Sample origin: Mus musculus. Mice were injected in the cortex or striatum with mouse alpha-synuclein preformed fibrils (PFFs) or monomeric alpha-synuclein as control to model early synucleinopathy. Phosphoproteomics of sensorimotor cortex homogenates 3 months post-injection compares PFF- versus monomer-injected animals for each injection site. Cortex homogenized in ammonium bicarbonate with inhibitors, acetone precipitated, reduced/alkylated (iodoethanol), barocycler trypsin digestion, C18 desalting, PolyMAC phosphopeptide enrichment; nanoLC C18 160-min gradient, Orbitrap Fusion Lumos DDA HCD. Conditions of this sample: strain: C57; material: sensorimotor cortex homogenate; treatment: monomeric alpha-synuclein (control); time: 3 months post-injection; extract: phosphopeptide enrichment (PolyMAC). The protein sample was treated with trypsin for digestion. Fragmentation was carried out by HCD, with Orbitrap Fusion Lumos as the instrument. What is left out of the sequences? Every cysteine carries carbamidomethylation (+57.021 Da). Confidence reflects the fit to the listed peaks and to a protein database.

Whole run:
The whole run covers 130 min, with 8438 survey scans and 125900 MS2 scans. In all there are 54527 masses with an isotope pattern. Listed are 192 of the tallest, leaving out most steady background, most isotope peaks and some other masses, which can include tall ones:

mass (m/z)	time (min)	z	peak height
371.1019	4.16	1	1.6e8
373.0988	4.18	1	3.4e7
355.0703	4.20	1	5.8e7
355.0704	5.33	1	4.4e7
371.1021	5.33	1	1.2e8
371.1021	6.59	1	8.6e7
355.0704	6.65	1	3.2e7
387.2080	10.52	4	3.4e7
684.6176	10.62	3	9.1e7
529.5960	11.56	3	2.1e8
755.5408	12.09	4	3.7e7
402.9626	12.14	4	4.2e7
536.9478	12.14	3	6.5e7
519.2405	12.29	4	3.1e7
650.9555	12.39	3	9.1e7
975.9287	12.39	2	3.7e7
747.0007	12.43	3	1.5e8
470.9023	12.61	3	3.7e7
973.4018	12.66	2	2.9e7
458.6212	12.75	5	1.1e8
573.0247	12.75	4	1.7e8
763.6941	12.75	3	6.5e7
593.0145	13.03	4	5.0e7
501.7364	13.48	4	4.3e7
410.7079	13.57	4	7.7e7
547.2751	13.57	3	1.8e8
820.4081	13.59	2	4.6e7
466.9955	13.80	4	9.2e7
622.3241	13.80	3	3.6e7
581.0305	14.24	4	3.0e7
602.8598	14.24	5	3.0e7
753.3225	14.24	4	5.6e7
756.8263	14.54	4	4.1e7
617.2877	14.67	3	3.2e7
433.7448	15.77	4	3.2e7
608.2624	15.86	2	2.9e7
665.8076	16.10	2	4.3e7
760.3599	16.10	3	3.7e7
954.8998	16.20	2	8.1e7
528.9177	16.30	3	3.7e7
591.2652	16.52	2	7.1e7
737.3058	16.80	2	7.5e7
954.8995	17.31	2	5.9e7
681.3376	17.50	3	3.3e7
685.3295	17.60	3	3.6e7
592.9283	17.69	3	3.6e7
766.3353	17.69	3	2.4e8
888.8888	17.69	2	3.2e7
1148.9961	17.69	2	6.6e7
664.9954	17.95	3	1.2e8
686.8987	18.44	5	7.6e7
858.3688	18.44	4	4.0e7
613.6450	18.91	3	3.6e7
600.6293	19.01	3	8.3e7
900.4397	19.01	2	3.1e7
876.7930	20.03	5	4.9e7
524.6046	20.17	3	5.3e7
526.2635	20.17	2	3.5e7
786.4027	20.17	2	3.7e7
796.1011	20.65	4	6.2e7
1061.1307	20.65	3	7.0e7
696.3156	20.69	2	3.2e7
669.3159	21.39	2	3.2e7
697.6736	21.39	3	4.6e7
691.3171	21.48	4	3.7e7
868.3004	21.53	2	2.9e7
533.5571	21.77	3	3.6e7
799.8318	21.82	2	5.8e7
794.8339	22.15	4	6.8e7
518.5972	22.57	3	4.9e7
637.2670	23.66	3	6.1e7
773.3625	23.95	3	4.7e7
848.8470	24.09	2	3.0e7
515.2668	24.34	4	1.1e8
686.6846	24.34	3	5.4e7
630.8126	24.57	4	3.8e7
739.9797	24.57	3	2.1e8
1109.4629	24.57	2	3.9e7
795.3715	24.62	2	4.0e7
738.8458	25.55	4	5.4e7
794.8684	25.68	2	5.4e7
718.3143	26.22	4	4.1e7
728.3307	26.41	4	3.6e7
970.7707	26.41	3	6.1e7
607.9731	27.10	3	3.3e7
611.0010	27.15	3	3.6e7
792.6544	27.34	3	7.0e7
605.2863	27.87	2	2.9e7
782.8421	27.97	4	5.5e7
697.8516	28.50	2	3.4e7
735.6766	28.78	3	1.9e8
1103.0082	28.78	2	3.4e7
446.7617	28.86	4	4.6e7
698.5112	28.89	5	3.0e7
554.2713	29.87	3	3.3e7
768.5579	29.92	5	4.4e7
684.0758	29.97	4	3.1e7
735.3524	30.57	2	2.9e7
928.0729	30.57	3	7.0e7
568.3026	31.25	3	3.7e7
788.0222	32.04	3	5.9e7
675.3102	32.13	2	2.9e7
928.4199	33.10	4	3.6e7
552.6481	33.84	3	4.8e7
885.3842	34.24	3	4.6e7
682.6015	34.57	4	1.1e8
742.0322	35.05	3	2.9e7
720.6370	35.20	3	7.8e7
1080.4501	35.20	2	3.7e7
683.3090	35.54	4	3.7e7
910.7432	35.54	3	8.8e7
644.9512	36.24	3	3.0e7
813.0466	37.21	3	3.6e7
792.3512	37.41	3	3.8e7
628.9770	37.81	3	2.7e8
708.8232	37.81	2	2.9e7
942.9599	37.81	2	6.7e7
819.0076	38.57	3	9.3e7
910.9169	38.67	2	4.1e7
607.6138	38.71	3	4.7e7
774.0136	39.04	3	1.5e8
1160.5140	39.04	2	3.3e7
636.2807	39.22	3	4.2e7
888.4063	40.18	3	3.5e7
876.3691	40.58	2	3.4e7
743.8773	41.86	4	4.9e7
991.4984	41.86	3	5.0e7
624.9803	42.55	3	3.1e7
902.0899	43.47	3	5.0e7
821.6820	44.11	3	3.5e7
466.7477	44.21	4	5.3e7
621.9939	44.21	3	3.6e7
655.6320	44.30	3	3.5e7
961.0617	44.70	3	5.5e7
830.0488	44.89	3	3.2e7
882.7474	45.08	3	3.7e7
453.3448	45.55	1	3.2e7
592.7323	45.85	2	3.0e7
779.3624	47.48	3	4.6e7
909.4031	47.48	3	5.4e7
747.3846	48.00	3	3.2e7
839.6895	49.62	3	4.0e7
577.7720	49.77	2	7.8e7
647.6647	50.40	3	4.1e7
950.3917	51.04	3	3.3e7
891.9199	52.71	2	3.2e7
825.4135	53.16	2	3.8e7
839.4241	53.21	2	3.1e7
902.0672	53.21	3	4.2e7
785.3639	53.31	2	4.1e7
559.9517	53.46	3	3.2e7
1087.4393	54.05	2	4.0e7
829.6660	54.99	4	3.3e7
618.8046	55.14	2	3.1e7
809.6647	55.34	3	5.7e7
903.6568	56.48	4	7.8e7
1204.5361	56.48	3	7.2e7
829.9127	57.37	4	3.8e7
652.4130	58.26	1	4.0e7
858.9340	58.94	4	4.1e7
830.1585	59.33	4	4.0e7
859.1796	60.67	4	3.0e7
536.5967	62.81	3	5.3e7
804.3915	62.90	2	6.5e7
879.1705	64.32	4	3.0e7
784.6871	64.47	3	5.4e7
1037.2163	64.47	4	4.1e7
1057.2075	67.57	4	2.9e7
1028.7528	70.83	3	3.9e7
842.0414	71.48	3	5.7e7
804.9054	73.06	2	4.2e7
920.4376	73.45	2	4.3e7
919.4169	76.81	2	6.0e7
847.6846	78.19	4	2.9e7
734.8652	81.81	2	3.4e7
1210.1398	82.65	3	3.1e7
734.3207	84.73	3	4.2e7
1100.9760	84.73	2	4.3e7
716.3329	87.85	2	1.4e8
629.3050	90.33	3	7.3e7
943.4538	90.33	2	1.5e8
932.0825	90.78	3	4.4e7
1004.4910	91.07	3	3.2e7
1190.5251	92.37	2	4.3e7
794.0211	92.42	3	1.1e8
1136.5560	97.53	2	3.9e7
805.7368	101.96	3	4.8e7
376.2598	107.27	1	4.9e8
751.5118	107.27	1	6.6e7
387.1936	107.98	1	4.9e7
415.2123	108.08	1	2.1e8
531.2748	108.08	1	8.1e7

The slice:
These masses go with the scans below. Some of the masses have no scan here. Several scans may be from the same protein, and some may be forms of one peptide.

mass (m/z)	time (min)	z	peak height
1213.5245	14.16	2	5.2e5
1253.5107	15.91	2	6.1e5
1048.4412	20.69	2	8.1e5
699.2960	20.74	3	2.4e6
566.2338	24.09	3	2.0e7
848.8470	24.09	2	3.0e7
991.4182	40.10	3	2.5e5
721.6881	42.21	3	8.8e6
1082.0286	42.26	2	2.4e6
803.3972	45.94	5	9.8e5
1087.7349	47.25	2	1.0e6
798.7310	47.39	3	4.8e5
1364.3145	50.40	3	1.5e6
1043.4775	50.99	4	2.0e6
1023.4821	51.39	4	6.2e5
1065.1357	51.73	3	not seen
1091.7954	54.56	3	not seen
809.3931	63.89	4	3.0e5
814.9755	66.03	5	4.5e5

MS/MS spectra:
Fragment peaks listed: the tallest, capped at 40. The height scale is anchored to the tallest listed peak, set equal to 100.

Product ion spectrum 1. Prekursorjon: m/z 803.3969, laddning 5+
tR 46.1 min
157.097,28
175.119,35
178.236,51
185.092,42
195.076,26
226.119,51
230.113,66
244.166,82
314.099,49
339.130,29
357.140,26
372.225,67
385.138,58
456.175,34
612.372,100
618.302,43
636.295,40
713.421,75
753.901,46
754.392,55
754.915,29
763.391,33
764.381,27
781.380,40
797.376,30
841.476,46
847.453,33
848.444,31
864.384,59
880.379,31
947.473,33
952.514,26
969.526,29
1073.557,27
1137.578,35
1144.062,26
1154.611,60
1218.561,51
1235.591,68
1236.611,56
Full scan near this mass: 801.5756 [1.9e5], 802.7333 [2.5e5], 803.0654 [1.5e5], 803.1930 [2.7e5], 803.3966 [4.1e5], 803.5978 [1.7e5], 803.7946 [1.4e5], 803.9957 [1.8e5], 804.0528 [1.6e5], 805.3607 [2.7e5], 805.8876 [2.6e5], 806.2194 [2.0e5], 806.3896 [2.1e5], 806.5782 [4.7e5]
First choice: EN(deam)S(ph)AAPSPGRPQSASPAKEEQKSETLVNAQQTPLGTPK selected as M+1
Chance of being right: 45%
Alternative assignments: ENSAAPS(ph)PGRPQSASPAKEEQKSETLVNAQQTPLGTPK selected as M+2 (confidence 5%)
From: Paralemmin-1 (Palm, Q9Z0P4), if the peptide is right
Peak labels, assuming the first:
157.097,28 (unknown)
175.119,35 (unknown)
178.236,51 (unknown)
185.092,42 (unknown)
195.076,26 (unknown)
226.119,51 (unknown)
230.113,66 (unknown)
244.166,82 (y2)
314.099,49 (b3-H3PO4)
339.130,29 (unknown)
357.140,26 (unknown)
372.225,67 (unknown)
385.138,58 (b4-H3PO4)
456.175,34 (b5-H3PO4)
612.372,100 (y6)
618.302,43 (unknown)
636.295,40 (unknown)
713.421,75 (y7)
753.901,46 (unknown)
754.392,55 (unknown)
754.915,29 (unknown)
763.391,33 (unknown)
764.381,27 (unknown)
781.380,40 (unknown)
797.376,30 (unknown)
841.476,46 (y8)
847.453,33 (unknown)
848.444,31 (unknown)
864.384,59 (unknown)
880.379,31 (unknown)
947.473,33 (unknown)
952.514,26 (y9-NH3)
969.526,29 (y9)
1073.557,27 (unknown)
1137.578,35 (y11-NH3)
1144.062,26 (unknown)
1154.611,60 (y11)
1218.561,51 (unknown)
1235.591,68 (unknown)
1236.611,56 (unknown)

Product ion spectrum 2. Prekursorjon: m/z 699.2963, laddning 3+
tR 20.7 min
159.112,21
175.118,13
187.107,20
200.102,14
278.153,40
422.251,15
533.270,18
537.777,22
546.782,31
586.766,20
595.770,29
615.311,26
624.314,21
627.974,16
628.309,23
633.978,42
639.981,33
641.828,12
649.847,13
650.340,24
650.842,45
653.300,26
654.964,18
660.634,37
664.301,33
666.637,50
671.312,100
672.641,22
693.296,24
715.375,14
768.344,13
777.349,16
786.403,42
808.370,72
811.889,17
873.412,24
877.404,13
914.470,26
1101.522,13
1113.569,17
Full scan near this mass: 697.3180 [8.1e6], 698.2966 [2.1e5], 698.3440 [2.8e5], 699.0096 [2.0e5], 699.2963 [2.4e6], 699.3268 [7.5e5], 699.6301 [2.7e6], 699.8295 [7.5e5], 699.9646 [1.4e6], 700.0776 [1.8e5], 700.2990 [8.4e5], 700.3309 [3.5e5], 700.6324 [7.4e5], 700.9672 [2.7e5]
First choice: ENRTST(ph)PVRS(ph)PGGSTMMK
Chance of being right: 55%
Alternative assignments: ENRTS(ph)TPVRS(ph)PGGSTMMK (confidence 20%); ENRT(ph)STPVRS(ph)PGGSTMMK (confidence 10%)
From: Paralemmin-1 (Palm, Q9Z0P4)
Peak labels, assuming the first:
159.112,21 (unknown)
175.118,13 (unknown)
187.107,20 (unknown)
200.102,14 (unknown)
278.153,40 (y2)
422.251,15 (unknown)
533.270,18 (unknown)
537.777,22 (unknown)
546.782,31 (unknown)
586.766,20 (unknown)
595.770,29 (b10-H3PO4++)
615.311,26 (y12-H3PO4++)
624.314,21 (unknown)
627.974,16 (unknown)
628.309,23 (unknown)
633.978,42 (unknown)
639.981,33 (unknown)
641.828,12 (unknown)
649.847,13 (unknown)
650.340,24 (unknown)
650.842,45 (unknown)
653.300,26 (unknown)
654.964,18 (unknown)
660.634,37 (unknown)
664.301,33 (y12++)
666.637,50 (p-H3PO4+++)
671.312,100 (b6-H3PO4)
672.641,22 (unknown)
693.296,24 (b11++)
715.375,14 (unknown)
768.344,13 (unknown)
777.349,16 (unknown)
786.403,42 (unknown)
808.370,72 (y8)
811.889,17 (unknown)
873.412,24 (unknown)
877.404,13 (y9-H3PO4)
914.470,26 (unknown)
1101.522,13 (unknown)
1113.569,17 (unknown)

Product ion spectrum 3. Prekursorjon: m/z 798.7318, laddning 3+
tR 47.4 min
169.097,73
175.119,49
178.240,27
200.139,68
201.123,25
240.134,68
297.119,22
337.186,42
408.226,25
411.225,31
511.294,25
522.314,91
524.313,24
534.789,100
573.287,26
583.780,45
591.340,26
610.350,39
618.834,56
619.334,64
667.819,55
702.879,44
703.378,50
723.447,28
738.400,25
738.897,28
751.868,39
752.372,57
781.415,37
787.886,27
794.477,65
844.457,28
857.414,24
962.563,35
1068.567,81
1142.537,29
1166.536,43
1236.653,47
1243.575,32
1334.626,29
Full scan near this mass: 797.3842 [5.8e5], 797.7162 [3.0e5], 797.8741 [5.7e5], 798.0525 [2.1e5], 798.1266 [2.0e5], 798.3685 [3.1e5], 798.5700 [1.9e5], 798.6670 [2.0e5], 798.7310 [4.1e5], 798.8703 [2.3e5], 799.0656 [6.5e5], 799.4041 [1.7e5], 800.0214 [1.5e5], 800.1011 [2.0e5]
First choice: AKS(ph)ELVLAPAPAPAATHS(ph)PLHR
Chance of being right: 85%
From: Sphingosine kinase 2 (Sphk2, Q9JIA7)
Peak labels:
169.097,73 (int AP)
175.119,49 (y1)
178.240,27 (unknown)
200.139,68 (b2)
201.123,25 (unknown)
240.134,68 (int APA)
297.119,22 (unknown)
337.186,42 (int APAP)
408.226,25 (int PAPAA)
411.225,31 (unknown)
511.294,25 (b5-H3PO4)
522.314,91 (y4)
524.313,24 (unknown)
534.789,100 (y10-H3PO4++)
573.287,26 (unknown)
583.780,45 (y10++)
591.340,26 (y5-H3PO4)
610.350,39 (b6-H3PO4)
618.834,56 (y12-H3PO4++)
619.334,64 (y12-H3PO4++ isotope)
667.819,55 (y12++)
702.879,44 (y14-H3PO4++)
703.378,50 (y14-H3PO4++ isotope)
723.447,28 (b7-H3PO4)
738.400,25 (y15-H3PO4++)
738.897,28 (y15-H3PO4++ isotope)
751.868,39 (y14++)
752.372,57 (y14++ isotope)
781.415,37 (unknown)
787.886,27 (unknown)
794.477,65 (b8-H3PO4)
844.457,28 (y17-H3PO4++)
857.414,24 (unknown)
962.563,35 (b10-H3PO4)
1068.567,81 (y10-H3PO4)
1142.537,29 (unknown)
1166.536,43 (y10)
1236.653,47 (y12-H3PO4)
1243.575,32 (unknown)
1334.626,29 (y12)

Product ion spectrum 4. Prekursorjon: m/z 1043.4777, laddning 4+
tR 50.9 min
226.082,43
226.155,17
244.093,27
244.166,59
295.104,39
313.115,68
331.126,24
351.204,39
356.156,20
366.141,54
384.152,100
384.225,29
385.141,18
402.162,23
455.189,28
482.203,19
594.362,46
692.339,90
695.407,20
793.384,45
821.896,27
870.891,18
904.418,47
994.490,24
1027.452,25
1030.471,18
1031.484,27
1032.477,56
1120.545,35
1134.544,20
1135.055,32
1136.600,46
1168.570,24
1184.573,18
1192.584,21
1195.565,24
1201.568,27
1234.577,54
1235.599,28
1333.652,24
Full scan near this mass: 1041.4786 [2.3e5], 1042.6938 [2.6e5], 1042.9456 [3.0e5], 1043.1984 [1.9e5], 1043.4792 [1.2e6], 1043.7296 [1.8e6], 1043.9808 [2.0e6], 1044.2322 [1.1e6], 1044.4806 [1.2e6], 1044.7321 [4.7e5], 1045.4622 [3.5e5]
First choice: ENSAAPS(ph)PGRPQSAS(ph)PAKEEQKSETLVNAQQTPLGT(ph)PK
Chance of being right: 40%
Alternative assignments: ENSAAPSPGRPQS(ph)AS(ph)PAKEEQKSETLVNAQQTPLGT(ph)PK (confidence 25%); ENSAAPS(ph)PGRPQS(ph)ASPAKEEQKSETLVNAQQTPLGT(ph)PK (confidence 10%); ENSAAPSPGRPQSAS(ph)PAKEEQKS(ph)ETLVNAQQTPLGT(ph)PK (confidence 5%)
From: Paralemmin-1 (Palm, Q9Z0P4), if the peptide is right
Peak labels, assuming the first:
226.082,43 (b2-H2O)
226.155,17 (y2-H2O)
244.093,27 (b2)
244.166,59 (y2)
295.104,39 (unknown)
313.115,68 (b3-H2O)
331.126,24 (b3)
351.204,39 (unknown)
356.156,20 (unknown)
366.141,54 (unknown)
384.152,100 (b4-H2O)
384.225,29 (y4-H3PO4)
385.141,18 (b4-NH3)
402.162,23 (b4)
455.189,28 (b5-H2O)
482.203,19 (y4)
594.362,46 (y6-H3PO4)
692.339,90 (y6)
695.407,20 (y7-H3PO4)
793.384,45 (y7)
821.896,27 (unknown)
870.891,18 (unknown)
904.418,47 (y8-NH3)
994.490,24 (unknown)
1027.452,25 (b20-H3PO4++)
1030.471,18 (unknown)
1031.484,27 (y9-H2O)
1032.477,56 (y9-NH3)
1120.545,35 (y10)
1134.544,20 (unknown)
1135.055,32 (unknown)
1136.600,46 (y11-H3PO4)
1168.570,24 (unknown)
1184.573,18 (unknown)
1192.584,21 (unknown)
1195.565,24 (unknown)
1201.568,27 (unknown)
1234.577,54 (y11)
1235.599,28 (unknown)
1333.652,24 (y12)

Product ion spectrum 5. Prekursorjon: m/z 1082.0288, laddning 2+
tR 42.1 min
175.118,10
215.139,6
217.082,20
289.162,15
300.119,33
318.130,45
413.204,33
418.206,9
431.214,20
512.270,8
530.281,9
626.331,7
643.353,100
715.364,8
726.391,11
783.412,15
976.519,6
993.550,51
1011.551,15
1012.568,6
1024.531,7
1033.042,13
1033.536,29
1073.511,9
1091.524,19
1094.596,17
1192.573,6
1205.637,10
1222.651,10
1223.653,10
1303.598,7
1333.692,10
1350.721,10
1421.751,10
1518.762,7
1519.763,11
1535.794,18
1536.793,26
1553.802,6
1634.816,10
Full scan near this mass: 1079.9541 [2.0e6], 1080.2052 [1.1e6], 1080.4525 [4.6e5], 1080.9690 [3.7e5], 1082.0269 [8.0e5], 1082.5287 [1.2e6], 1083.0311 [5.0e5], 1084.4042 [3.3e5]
First choice: SETLVNAQQTPLGT(ph)PKENR
Chance of being right: 99%
From: Paralemmin-1 (Palm, Q9Z0P4)
Peak labels:
175.118,10 (y1)
215.139,6 (int TL)
217.082,20 (b2)
289.162,15 (y2)
300.119,33 (b3-H2O)
318.130,45 (b3)
413.204,33 (b4-H2O)
418.206,9 (y3)
431.214,20 (b4)
512.270,8 (b5-H2O)
530.281,9 (b5)
626.331,7 (y5-NH3)
643.353,100 (y5)
715.364,8 (b7)
726.391,11 (y6-H3PO4)
783.412,15 (y7-H3PO4)
976.519,6 (unknown)
993.550,51 (y9-H3PO4)
1011.551,15 (unknown)
1012.568,6 (unknown)
1024.531,7 (unknown)
1033.042,13 (p-H3PO4++)
1033.536,29 (p-H3PO4++ isotope)
1073.511,9 (p-NH3++)
1091.524,19 (y9)
1094.596,17 (y10-H3PO4)
1192.573,6 (y10)
1205.637,10 (unknown)
1222.651,10 (y11-H3PO4)
1223.653,10 (y11-H3PO4 isotope)
1303.598,7 (y11-NH3)
1333.692,10 (unknown)
1350.721,10 (y12-H3PO4)
1421.751,10 (y13-H3PO4)
1518.762,7 (unknown)
1519.763,11 (unknown)
1535.794,18 (y14-H3PO4)
1536.793,26 (y14-H3PO4 isotope)
1553.802,6 (unknown)
1634.816,10 (unknown)

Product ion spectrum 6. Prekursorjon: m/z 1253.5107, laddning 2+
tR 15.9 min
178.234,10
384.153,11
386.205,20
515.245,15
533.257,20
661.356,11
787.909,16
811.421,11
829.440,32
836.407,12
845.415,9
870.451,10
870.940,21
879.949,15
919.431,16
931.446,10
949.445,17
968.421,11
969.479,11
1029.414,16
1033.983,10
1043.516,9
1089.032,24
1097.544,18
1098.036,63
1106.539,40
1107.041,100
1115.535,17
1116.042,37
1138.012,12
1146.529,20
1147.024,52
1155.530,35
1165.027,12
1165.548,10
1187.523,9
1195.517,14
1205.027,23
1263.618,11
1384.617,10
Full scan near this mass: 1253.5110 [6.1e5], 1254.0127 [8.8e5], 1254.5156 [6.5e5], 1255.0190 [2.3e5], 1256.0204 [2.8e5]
First choice: ENSAAPS(ph)PGRPQS(ph)AS(ph)PAKEEQK
Chance of being right: 80%
From: Paralemmin-1 (Palm, Q9Z0P4), if the peptide is right
Peak labels:
178.234,10 (unknown)
384.153,11 (b4-H2O)
386.205,20 (y3-H2O)
515.245,15 (y4-H2O)
533.257,20 (y4)
661.356,11 (y5)
787.909,16 (unknown)
811.421,11 (y7-H2O)
829.440,32 (y7)
836.407,12 (y15-H3PO4++)
845.415,9 (unknown)
870.451,10 (unknown)
870.940,21 (unknown)
879.949,15 (unknown)
919.431,16 (unknown)
931.446,10 (unknown)
949.445,17 (b10-H3PO4)
968.421,11 (y17-H3PO4++)
969.479,11 (unknown)
1029.414,16 (b10-H2O)
1033.983,10 (unknown)
1043.516,9 (unknown)
1089.032,24 (unknown)
1097.544,18 (unknown)
1098.036,63 (unknown)
1106.539,40 (unknown)
1107.041,100 (unknown)
1115.535,17 (unknown)
1116.042,37 (unknown)
1138.012,12 (unknown)
1146.529,20 (unknown)
1147.024,52 (unknown)
1155.530,35 (unknown)
1165.027,12 (unknown)
1165.548,10 (unknown)
1187.523,9 (unknown)
1195.517,14 (unknown)
1205.027,23 (unknown)
1263.618,11 (unknown)
1384.617,10 (unknown)

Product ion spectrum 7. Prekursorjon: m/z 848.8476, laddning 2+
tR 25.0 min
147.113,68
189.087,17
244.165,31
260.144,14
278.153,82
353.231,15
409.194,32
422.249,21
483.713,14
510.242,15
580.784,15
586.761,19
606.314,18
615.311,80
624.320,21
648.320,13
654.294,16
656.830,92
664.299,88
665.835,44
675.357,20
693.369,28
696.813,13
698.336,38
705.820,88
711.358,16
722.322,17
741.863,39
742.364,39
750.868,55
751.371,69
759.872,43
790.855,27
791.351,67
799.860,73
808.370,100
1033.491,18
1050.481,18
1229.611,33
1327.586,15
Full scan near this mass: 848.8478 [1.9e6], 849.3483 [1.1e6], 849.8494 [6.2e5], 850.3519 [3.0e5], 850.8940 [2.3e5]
First choice: TST(ph)PVRS(ph)PGGSTMMK
Chance of being right: 90%
From: Paralemmin-1 (Palm, Q9Z0P4)
Peak labels:
147.113,68 (y1)
189.087,17 (b2)
244.165,31 (unknown)
260.144,14 (y2-H2O)
278.153,82 (y2)
353.231,15 (int PVR)
409.194,32 (y3)
422.249,21 (unknown)
483.713,14 (unknown)
510.242,15 (y4)
580.784,15 (unknown)
586.761,19 (unknown)
606.314,18 (unknown)
615.311,80 (y12-H3PO4++)
624.320,21 (unknown)
648.320,13 (unknown)
654.294,16 (y6)
656.830,92 (unknown)
664.299,88 (y12++)
665.835,44 (unknown)
675.357,20 (unknown)
693.369,28 (unknown)
696.813,13 (unknown)
698.336,38 (unknown)
705.820,88 (y13-H3PO4++)
711.358,16 (unknown)
722.322,17 (b6)
741.863,39 (unknown)
742.364,39 (unknown)
750.868,55 (unknown)
751.371,69 (unknown)
759.872,43 (unknown)
790.855,27 (unknown)
791.351,67 (b7-H3PO4)
799.860,73 (p-H3PO4++)
808.370,100 (y8)
1033.491,18 (y10-H3PO4)
1050.481,18 (unknown)
1229.611,33 (y12-H3PO4)
1327.586,15 (y12)

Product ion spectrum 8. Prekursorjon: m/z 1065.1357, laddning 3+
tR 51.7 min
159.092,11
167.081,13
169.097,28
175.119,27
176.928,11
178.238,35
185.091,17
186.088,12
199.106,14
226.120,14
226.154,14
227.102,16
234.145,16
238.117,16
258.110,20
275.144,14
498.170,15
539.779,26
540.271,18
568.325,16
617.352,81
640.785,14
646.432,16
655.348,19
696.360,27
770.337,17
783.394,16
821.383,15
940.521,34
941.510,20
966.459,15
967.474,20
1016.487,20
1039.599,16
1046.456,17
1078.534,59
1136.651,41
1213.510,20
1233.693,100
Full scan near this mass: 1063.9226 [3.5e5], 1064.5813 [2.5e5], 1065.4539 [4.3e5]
First choice: AEPAS(ph)PDS(ph)PKGSSETETEPPVTLASGPAPAR
Chance of being right: 25%
Alternative assignments: AEPAS(ph)PDSPKGSS(ph)ETETEPPVTLASGPAPAR (confidence 5%); AEPAS(ph)PDSPKGS(ph)SETETEPPVTLASGPAPAR (confidence 5%)
From: Steroid hormone receptor ERR1 (Esrra, O08580), if the peptide is right
Peak labels, assuming the first:
159.092,11 (unknown)
167.081,13 (unknown)
169.097,28 (unknown)
175.119,27 (y1)
176.928,11 (unknown)
178.238,35 (unknown)
185.091,17 (unknown)
186.088,12 (unknown)
199.106,14 (unknown)
226.120,14 (int GPA)
226.154,14 (unknown)
227.102,16 (unknown)
234.145,16 (unknown)
238.117,16 (unknown)
258.110,20 (unknown)
275.144,14 (unknown)
498.170,15 (unknown)
539.779,26 (unknown)
540.271,18 (unknown)
568.325,16 (y6)
617.352,81 (y13++)
640.785,14 (unknown)
646.432,16 (unknown)
655.348,19 (y7)
696.360,27 (unknown)
770.337,17 (unknown)
783.394,16 (unknown)
821.383,15 (unknown)
940.521,34 (y10)
941.510,20 (unknown)
966.459,15 (unknown)
967.474,20 (unknown)
1016.487,20 (unknown)
1039.599,16 (y11)
1046.456,17 (unknown)
1078.534,59 (unknown)
1136.651,41 (y12)
1213.510,20 (unknown)
1233.693,100 (y13)

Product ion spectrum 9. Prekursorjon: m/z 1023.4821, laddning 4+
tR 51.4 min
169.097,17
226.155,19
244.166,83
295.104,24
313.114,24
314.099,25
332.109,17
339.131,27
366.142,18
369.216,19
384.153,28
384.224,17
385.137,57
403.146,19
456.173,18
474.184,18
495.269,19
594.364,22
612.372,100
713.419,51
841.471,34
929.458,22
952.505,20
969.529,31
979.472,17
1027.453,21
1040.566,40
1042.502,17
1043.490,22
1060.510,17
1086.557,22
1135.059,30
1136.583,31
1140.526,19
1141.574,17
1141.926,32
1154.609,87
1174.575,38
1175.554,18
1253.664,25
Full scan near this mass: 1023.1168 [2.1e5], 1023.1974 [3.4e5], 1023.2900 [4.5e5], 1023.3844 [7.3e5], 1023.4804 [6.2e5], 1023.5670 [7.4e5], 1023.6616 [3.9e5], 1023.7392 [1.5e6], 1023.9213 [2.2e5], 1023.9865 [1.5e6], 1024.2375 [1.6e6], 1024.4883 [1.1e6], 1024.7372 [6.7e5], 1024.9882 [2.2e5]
First choice: ENSAAPS(ph)PGRPQSAS(ph)PAKEEQKSETLVNAQQTPLGTPK
Chance of being right: 45%
Alternative assignments: ENSAAPS(ph)PGRPQS(ph)ASPAKEEQKSETLVNAQQTPLGTPK (confidence 10%); ENSAAPSPGRPQS(ph)AS(ph)PAKEEQKSETLVNAQQTPLGTPK (confidence 10%); ENSAAPS(ph)PGRPQSASPAKEEQKS(ph)ETLVNAQQTPLGTPK (confidence 5%)
From: Paralemmin-1 (Palm, Q9Z0P4), if the peptide is right
Peak labels, assuming the first:
169.097,17 (int AP)
226.155,19 (y2-H2O)
244.166,83 (y2)
295.104,24 (unknown)
313.114,24 (b3-H2O)
314.099,25 (b3-NH3)
332.109,17 (unknown)
339.131,27 (unknown)
366.142,18 (unknown)
369.216,19 (unknown)
384.153,28 (b4-H2O)
384.224,17 (y4-H2O)
385.137,57 (b4-NH3)
403.146,19 (unknown)
456.173,18 (b5-NH3)
474.184,18 (unknown)
495.269,19 (unknown)
594.364,22 (y6-H2O)
612.372,100 (y6)
713.419,51 (y7)
841.471,34 (y8)
929.458,22 (unknown)
952.505,20 (y9-NH3)
969.529,31 (y9)
979.472,17 (unknown)
1027.453,21 (b20-H3PO4++)
1040.566,40 (y10)
1042.502,17 (unknown)
1043.490,22 (unknown)
1060.510,17 (unknown)
1086.557,22 (y30+++)
1135.059,30 (unknown)
1136.583,31 (y11-H2O)
1140.526,19 (unknown)
1141.574,17 (unknown)
1141.926,32 (unknown)
1154.609,87 (y11)
1174.575,38 (y32+++)
1175.554,18 (unknown)
1253.664,25 (y12)

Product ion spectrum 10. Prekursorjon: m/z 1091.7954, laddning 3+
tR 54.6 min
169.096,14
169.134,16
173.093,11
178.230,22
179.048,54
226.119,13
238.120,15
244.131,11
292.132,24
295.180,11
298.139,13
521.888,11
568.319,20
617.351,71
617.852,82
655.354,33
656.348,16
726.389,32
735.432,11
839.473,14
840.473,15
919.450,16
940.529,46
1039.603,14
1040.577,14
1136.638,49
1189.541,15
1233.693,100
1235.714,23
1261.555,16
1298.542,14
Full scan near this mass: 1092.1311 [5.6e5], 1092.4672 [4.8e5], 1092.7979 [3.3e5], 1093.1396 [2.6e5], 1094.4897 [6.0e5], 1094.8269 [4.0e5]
First choice: AEPAS(ph)PDS(ph)PKGSS(ph)ETETEPPVTLASGPAPAR
Chance of being right: 20%
Alternative assignments: AEPAS(ph)PDS(ph)PKGS(ph)SETETEPPVTLASGPAPAR (confidence 20%); AEPAS(ph)PDS(ph)PKGSSET(ph)ETEPPVTLASGPAPAR (confidence 10%); AEPAS(ph)PDS(ph)PKGSSETET(ph)EPPVTLASGPAPAR (confidence 5%)
From: Steroid hormone receptor ERR1 (Esrra, O08580), if the peptide is right
Peak labels, assuming the first:
169.096,14 (int PA)
169.134,16 (unknown)
173.093,11 (a2)
178.230,22 (unknown)
179.048,54 (unknown)
226.119,13 (int GPA)
238.120,15 (unknown)
244.131,11 (unknown)
292.132,24 (unknown)
295.180,11 (unknown)
298.139,13 (b3)
521.888,11 (unknown)
568.319,20 (y6)
617.351,71 (y13++)
617.852,82 (y13++ isotope)
655.354,33 (y7)
656.348,16 (unknown)
726.389,32 (y8)
735.432,11 (unknown)
839.473,14 (y9)
840.473,15 (y9 isotope)
919.450,16 (unknown)
940.529,46 (y10)
1039.603,14 (unknown)
1040.577,14 (unknown)
1136.638,49 (y12)
1189.541,15 (unknown)
1233.693,100 (y13)
1235.714,23 (unknown)
1261.555,16 (unknown)
1298.542,14 (unknown)

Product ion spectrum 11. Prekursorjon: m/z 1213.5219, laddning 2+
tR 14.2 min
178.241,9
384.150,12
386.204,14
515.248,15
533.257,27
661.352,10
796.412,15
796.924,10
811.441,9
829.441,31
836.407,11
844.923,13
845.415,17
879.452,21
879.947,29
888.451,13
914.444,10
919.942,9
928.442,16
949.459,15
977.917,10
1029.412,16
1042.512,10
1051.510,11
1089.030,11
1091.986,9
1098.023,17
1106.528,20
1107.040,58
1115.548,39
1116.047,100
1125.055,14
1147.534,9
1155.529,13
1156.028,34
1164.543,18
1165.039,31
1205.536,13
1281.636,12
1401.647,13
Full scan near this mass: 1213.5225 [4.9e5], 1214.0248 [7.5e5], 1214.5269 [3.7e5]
First choice: ENSAAPS(ph)PGRPQSAS(ph)PAKEEQK
Chance of being right: 75%
Alternative assignments: ENSAAPS(ph)PGRPQS(ph)ASPAKEEQK (confidence 10%)
From: Paralemmin-1 (Palm, Q9Z0P4)
Peak labels, assuming the first:
178.241,9 (unknown)
384.150,12 (b4-H2O)
386.204,14 (y3-H2O)
515.248,15 (y4-H2O)
533.257,27 (y4)
661.352,10 (y5)
796.412,15 (y15-H3PO4++)
796.924,10 (unknown)
811.441,9 (y7-H2O)
829.441,31 (y7)
836.407,11 (y15-H2O++)
844.923,13 (unknown)
845.415,17 (unknown)
879.452,21 (unknown)
879.947,29 (unknown)
888.451,13 (unknown)
914.444,10 (unknown)
919.942,9 (unknown)
928.442,16 (y17-H3PO4++)
949.459,15 (b10-H3PO4)
977.917,10 (unknown)
1029.412,16 (b10-H2O)
1042.512,10 (unknown)
1051.510,11 (unknown)
1089.030,11 (unknown)
1091.986,9 (y20++)
1098.023,17 (unknown)
1106.528,20 (unknown)
1107.040,58 (unknown)
1115.548,39 (unknown)
1116.047,100 (unknown)
1125.055,14 (unknown)
1147.534,9 (unknown)
1155.529,13 (unknown)
1156.028,34 (unknown)
1164.543,18 (p-H3PO4++)
1165.039,31 (p-H3PO4++ isotope)
1205.536,13 (unknown)
1281.636,12 (y12-H3PO4)
1401.647,13 (unknown)

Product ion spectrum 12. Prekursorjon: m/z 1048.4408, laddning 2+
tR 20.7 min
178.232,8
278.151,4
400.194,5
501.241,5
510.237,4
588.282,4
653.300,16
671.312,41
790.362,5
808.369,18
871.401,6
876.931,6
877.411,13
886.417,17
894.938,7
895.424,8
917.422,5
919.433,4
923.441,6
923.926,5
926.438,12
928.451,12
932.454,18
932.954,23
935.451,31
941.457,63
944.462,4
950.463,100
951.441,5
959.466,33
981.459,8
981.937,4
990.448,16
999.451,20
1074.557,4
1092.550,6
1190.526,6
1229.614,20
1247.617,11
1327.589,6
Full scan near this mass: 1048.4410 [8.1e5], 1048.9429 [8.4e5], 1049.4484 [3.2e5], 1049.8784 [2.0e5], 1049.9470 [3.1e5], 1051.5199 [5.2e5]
Compared with scan 7, the neutral mass is about 399.19 Da heavier. Shared peaks include that scan's y2, y4, y8 and y12.
First choice: ENRTST(ph)PVRS(ph)PGGSTMMK
Chance of being right: 75%
Alternative assignments: ENRTS(ph)TPVRS(ph)PGGSTMMK (confidence 10%)
From: Paralemmin-1 (Palm, Q9Z0P4)
Peak labels, assuming the first:
178.232,8 (unknown)
278.151,4 (y2)
400.194,5 (b3)
501.241,5 (b4)
510.237,4 (y4)
588.282,4 (unknown)
653.300,16 (unknown)
671.312,41 (b6-H3PO4)
790.362,5 (y8-H2O)
808.369,18 (y8)
871.401,6 (unknown)
876.931,6 (unknown)
877.411,13 (unknown)
886.417,17 (unknown)
894.938,7 (unknown)
895.424,8 (unknown)
917.422,5 (unknown)
919.433,4 (unknown)
923.441,6 (unknown)
923.926,5 (unknown)
926.438,12 (unknown)
928.451,12 (unknown)
932.454,18 (unknown)
932.954,23 (unknown)
935.451,31 (unknown)
941.457,63 (unknown)
944.462,4 (unknown)
950.463,100 (unknown)
951.441,5 (unknown)
959.466,33 (unknown)
981.459,8 (unknown)
981.937,4 (unknown)
990.448,16 (unknown)
999.451,20 (p-H3PO4++)
1074.557,4 (unknown)
1092.550,6 (unknown)
1190.526,6 (b10-H3PO4)
1229.614,20 (y12-H3PO4)
1247.617,11 (unknown)
1327.589,6 (y12)

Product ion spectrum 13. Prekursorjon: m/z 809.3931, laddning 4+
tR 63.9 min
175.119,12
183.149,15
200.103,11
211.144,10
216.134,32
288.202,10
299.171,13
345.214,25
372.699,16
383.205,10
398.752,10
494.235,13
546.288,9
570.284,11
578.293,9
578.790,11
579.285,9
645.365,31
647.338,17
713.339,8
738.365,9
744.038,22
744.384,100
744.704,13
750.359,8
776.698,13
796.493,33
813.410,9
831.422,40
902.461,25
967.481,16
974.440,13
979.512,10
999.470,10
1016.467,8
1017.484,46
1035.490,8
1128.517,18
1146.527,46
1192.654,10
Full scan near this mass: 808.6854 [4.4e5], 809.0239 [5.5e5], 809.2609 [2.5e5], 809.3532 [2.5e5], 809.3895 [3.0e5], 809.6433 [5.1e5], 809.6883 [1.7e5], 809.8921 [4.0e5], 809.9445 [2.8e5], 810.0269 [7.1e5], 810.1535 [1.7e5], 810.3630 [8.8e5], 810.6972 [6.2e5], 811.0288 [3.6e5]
First choice: GAAAADLLSSS(ph)PESQHGGTQPPGGGQPLLQPTK
Chance of being right: 30%
Alternative assignments: GAAAADLLS(ph)SSPESQHGGTQPPGGGQPLLQPTK (confidence 10%); GAAAADLLSS(ph)SPESQHGGTQPPGGGQPLLQPTK (confidence 10%); GAAAADLLSSSPES(ph)QHGGTQPPGGGQPLLQPTK (confidence 5%)
From: Tyrosine-protein phosphatase non-receptor type 23 (Ptpn23, Q6PB44), if the peptide is right
Peak labels, assuming the first:
175.119,12 (unknown)
183.149,15 (unknown)
200.103,11 (b3)
211.144,10 (unknown)
216.134,32 (unknown)
288.202,10 (unknown)
299.171,13 (unknown)
345.214,25 (y3)
372.699,16 (unknown)
383.205,10 (unknown)
398.752,10 (y7++)
494.235,13 (unknown)
546.288,9 (unknown)
570.284,11 (b7)
578.293,9 (unknown)
578.790,11 (unknown)
579.285,9 (unknown)
645.365,31 (y13++)
647.338,17 (unknown)
713.339,8 (unknown)
738.365,9 (unknown)
744.038,22 (unknown)
744.384,100 (unknown)
744.704,13 (unknown)
750.359,8 (unknown)
776.698,13 (unknown)
796.493,33 (y7)
813.410,9 (unknown)
831.422,40 (unknown)
902.461,25 (unknown)
967.481,16 (unknown)
974.440,13 (unknown)
979.512,10 (unknown)
999.470,10 (unknown)
1016.467,8 (unknown)
1017.484,46 (unknown)
1035.490,8 (unknown)
1128.517,18 (unknown)
1146.527,46 (unknown)
1192.654,10 (unknown)

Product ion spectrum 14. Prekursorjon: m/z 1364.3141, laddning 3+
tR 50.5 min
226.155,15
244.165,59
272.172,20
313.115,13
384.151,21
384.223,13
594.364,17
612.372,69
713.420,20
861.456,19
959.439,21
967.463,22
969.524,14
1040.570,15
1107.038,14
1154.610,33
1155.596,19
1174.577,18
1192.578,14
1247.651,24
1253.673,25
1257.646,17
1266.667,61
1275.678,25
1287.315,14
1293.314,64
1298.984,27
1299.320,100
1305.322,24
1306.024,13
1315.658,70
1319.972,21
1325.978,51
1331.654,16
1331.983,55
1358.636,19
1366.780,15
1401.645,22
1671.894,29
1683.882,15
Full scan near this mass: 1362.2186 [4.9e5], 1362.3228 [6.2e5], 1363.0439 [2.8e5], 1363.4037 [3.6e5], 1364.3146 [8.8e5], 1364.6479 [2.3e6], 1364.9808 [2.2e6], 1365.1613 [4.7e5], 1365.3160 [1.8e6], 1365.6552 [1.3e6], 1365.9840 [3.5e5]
First choice: ENSAAPSPGRPQS(ph)AS(ph)PAKEEQKSETLVNAQQTPLGTPK
Chance of being right: 45%
Alternative assignments: ENSAAPS(ph)PGRPQSAS(ph)PAKEEQKSETLVNAQQTPLGTPK (confidence 25%); ENSAAPS(ph)PGRPQS(ph)ASPAKEEQKSETLVNAQQTPLGTPK (confidence 5%); ENS(ph)AAPS(ph)PGRPQSASPAKEEQKSETLVNAQQTPLGTPK (confidence 5%)
From: Paralemmin-1 (Palm, Q9Z0P4), if the peptide is right
Peak labels, assuming the first:
226.155,15 (y2-H2O)
244.165,59 (y2)
272.172,20 (unknown)
313.115,13 (b3-H2O)
384.151,21 (b4-H2O)
384.223,13 (y4-H2O)
594.364,17 (y6-H2O)
612.372,69 (y6)
713.420,20 (y7)
861.456,19 (unknown)
959.439,21 (unknown)
967.463,22 (b10)
969.524,14 (y9)
1040.570,15 (y10)
1107.038,14 (unknown)
1154.610,33 (y11)
1155.596,19 (unknown)
1174.577,18 (b12-H2O)
1192.578,14 (b12)
1247.651,24 (y23++)
1253.673,25 (y12)
1257.646,17 (unknown)
1266.667,61 (unknown)
1275.678,25 (unknown)
1287.315,14 (unknown)
1293.314,64 (unknown)
1298.984,27 (unknown)
1299.320,100 (unknown)
1305.322,24 (unknown)
1306.024,13 (unknown)
1315.658,70 (unknown)
1319.972,21 (unknown)
1325.978,51 (unknown)
1331.654,16 (p-H3PO4+++)
1331.983,55 (p-H3PO4+++ isotope)
1358.636,19 (p-NH3+++)
1366.780,15 (y13)
1401.645,22 (unknown)
1671.894,29 (unknown)
1683.882,15 (y16)

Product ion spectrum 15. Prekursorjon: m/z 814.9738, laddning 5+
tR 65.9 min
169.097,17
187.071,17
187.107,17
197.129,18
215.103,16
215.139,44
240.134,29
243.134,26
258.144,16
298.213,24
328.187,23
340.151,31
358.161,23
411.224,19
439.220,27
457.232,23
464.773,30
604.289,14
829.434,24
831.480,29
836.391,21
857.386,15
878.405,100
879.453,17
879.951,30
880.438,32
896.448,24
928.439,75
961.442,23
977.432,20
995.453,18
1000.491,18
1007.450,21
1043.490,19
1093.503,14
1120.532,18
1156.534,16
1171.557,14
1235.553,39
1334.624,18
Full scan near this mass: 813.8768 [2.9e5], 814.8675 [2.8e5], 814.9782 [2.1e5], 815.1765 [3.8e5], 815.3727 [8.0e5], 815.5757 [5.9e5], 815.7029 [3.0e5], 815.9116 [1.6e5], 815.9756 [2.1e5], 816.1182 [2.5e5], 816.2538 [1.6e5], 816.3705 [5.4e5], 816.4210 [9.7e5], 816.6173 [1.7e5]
First choice: EIDVLEFGESAPAASKENSAAPSPGRPQS(ph)AS(ph)PAKEEQK selected as M+1
Chance of being right: 25%
Alternative assignments: EIDVLEFGESAPAASKEN(deam)SAAPSPGRPQS(ph)AS(ph)PAKEEQK (confidence 15%); EIDVLEFGESAPAASKENSAAPS(ph)PGRPQSAS(ph)PAKEEQK selected as M+1 (confidence 15%)
From: Paralemmin-1 (Palm, Q9Z0P4), if the peptide is right
Peak labels, assuming the first:
169.097,17 (unknown)
187.071,17 (unknown)
187.107,17 (unknown)
197.129,18 (unknown)
215.103,16 (unknown)
215.139,44 (a2)
240.134,29 (int APA)
243.134,26 (b2)
258.144,16 (y2-NH3)
298.213,24 (unknown)
328.187,23 (int IDV)
340.151,31 (b3-H2O)
358.161,23 (b3)
411.224,19 (unknown)
439.220,27 (b4-H2O)
457.232,23 (b4)
464.773,30 (unknown)
604.289,14 (unknown)
829.434,24 (y7)
831.480,29 (unknown)
836.391,21 (y15-H3PO4++)
857.386,15 (unknown)
878.405,100 (unknown)
879.453,17 (unknown)
879.951,30 (unknown)
880.438,32 (unknown)
896.448,24 (unknown)
928.439,75 (y17-H3PO4++)
961.442,23 (unknown)
977.432,20 (y17++)
995.453,18 (unknown)
1000.491,18 (unknown)
1007.450,21 (unknown)
1043.490,19 (unknown)
1093.503,14 (unknown)
1120.532,18 (unknown)
1156.534,16 (unknown)
1171.557,14 (unknown)
1235.553,39 (unknown)
1334.624,18 (unknown)

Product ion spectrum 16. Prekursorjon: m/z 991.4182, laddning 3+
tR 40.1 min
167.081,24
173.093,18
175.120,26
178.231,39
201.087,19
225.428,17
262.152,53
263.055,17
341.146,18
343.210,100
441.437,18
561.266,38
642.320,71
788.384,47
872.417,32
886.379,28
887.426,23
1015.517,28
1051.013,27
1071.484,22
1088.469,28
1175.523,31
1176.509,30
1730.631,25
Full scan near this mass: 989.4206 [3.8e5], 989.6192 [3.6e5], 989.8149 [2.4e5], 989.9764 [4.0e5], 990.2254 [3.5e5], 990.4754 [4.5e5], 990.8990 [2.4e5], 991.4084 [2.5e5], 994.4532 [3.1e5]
First choice: AASETESLDQGSEPS(ph)QVSSETEPSDPAR selected as M+1
Chance of being right: 30%
Alternative assignments: AASETES(ph)LDQGSEPSQVSSETEPSDPAR selected as M+1 (confidence 25%); AAS(ph)ETESLDQGSEPSQVSSETEPSDPAR selected as M+1 (confidence 15%); AASET(ph)ESLDQGSEPSQVSSETEPSDPAR selected as M+1 (confidence 10%)
From: E3 ubiquitin-protein ligase HECW2 (Hecw2, Q6I6G8), if the peptide is right
Peak labels, assuming the first:
167.081,24 (unknown)
173.093,18 (unknown)
175.120,26 (y1)
178.231,39 (unknown)
201.087,19 (unknown)
225.428,17 (unknown)
262.152,53 (unknown)
263.055,17 (unknown)
341.146,18 (b4-H2O)
343.210,100 (y3)
441.437,18 (unknown)
561.266,38 (unknown)
642.320,71 (y6)
788.384,47 (unknown)
872.417,32 (y8)
886.379,28 (b9-H2O)
887.426,23 (unknown)
1015.517,28 (unknown)
1051.013,27 (unknown)
1071.484,22 (unknown)
1088.469,28 (unknown)
1175.523,31 (y11)
1176.509,30 (b12)
1730.631,25 (unknown)

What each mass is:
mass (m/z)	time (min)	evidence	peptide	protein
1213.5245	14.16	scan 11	ENSAAPS(ph)PGRPQSAS(ph)PAKEEQK (site uncertain)	Palm
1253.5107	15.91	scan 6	ENSAAPS(ph)PGRPQS(ph)AS(ph)PAKEEQK (uncertain)	Palm, if the peptide is right
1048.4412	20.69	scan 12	ENRTST(ph)PVRS(ph)PGGSTMMK (site uncertain)	Palm
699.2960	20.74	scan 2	ENRTST(ph)PVRS(ph)PGGSTMMK (site uncertain)	Palm
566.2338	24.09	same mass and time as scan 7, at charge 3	TST(ph)PVRS(ph)PGGSTMMK	Palm
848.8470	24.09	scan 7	TST(ph)PVRS(ph)PGGSTMMK	Palm
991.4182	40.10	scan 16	AASETESLDQGSEPS(ph)QVSSETEPSDPAR selected as M+1 (only a guess)	Hecw2, if the peptide is right
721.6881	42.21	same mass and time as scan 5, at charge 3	SETLVNAQQTPLGT(ph)PKENR	Palm
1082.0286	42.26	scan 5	SETLVNAQQTPLGT(ph)PKENR	Palm
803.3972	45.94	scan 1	EN(deam)S(ph)AAPSPGRPQSASPAKEEQKSETLVNAQQTPLGTPK selected as M+1 (only a guess)	Palm, if the peptide is right
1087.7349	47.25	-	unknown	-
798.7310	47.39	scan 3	AKS(ph)ELVLAPAPAPAATHS(ph)PLHR	Sphk2
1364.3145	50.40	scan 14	ENSAAPSPGRPQS(ph)AS(ph)PAKEEQKSETLVNAQQTPLGTPK (only a guess)	Palm, if the peptide is right
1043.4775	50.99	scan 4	ENSAAPS(ph)PGRPQSAS(ph)PAKEEQKSETLVNAQQTPLGT(ph)PK (only a guess)	Palm, if the peptide is right
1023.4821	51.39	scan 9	ENSAAPS(ph)PGRPQSAS(ph)PAKEEQKSETLVNAQQTPLGTPK (only a guess)	Palm, if the peptide is right
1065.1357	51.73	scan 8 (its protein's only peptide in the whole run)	AEPAS(ph)PDS(ph)PKGSSETETEPPVTLASGPAPAR (only a guess)	Esrra, if the peptide is right (rests on one peptide)
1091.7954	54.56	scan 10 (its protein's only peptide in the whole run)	AEPAS(ph)PDS(ph)PKGSS(ph)ETETEPPVTLASGPAPAR (only a guess)	Esrra, if the peptide is right (rests on one peptide)
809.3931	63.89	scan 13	GAAAADLLSSS(ph)PESQHGGTQPPGGGQPLLQPTK (only a guess)	Ptpn23, if the peptide is right
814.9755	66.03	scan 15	EIDVLEFGESAPAASKENSAAPSPGRPQS(ph)AS(ph)PAKEEQK selected as M+1 (only a guess)	Palm, if the peptide is right

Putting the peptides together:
- Scans 2, 5, 7, 11 and 12: 4 peptides of Paralemmin-1 (Palm, Q9Z0P4). These scans cover residues 110-165 of its 383 residues. Scans 1, 4, 6, 9, 14 and 15 may belong here too.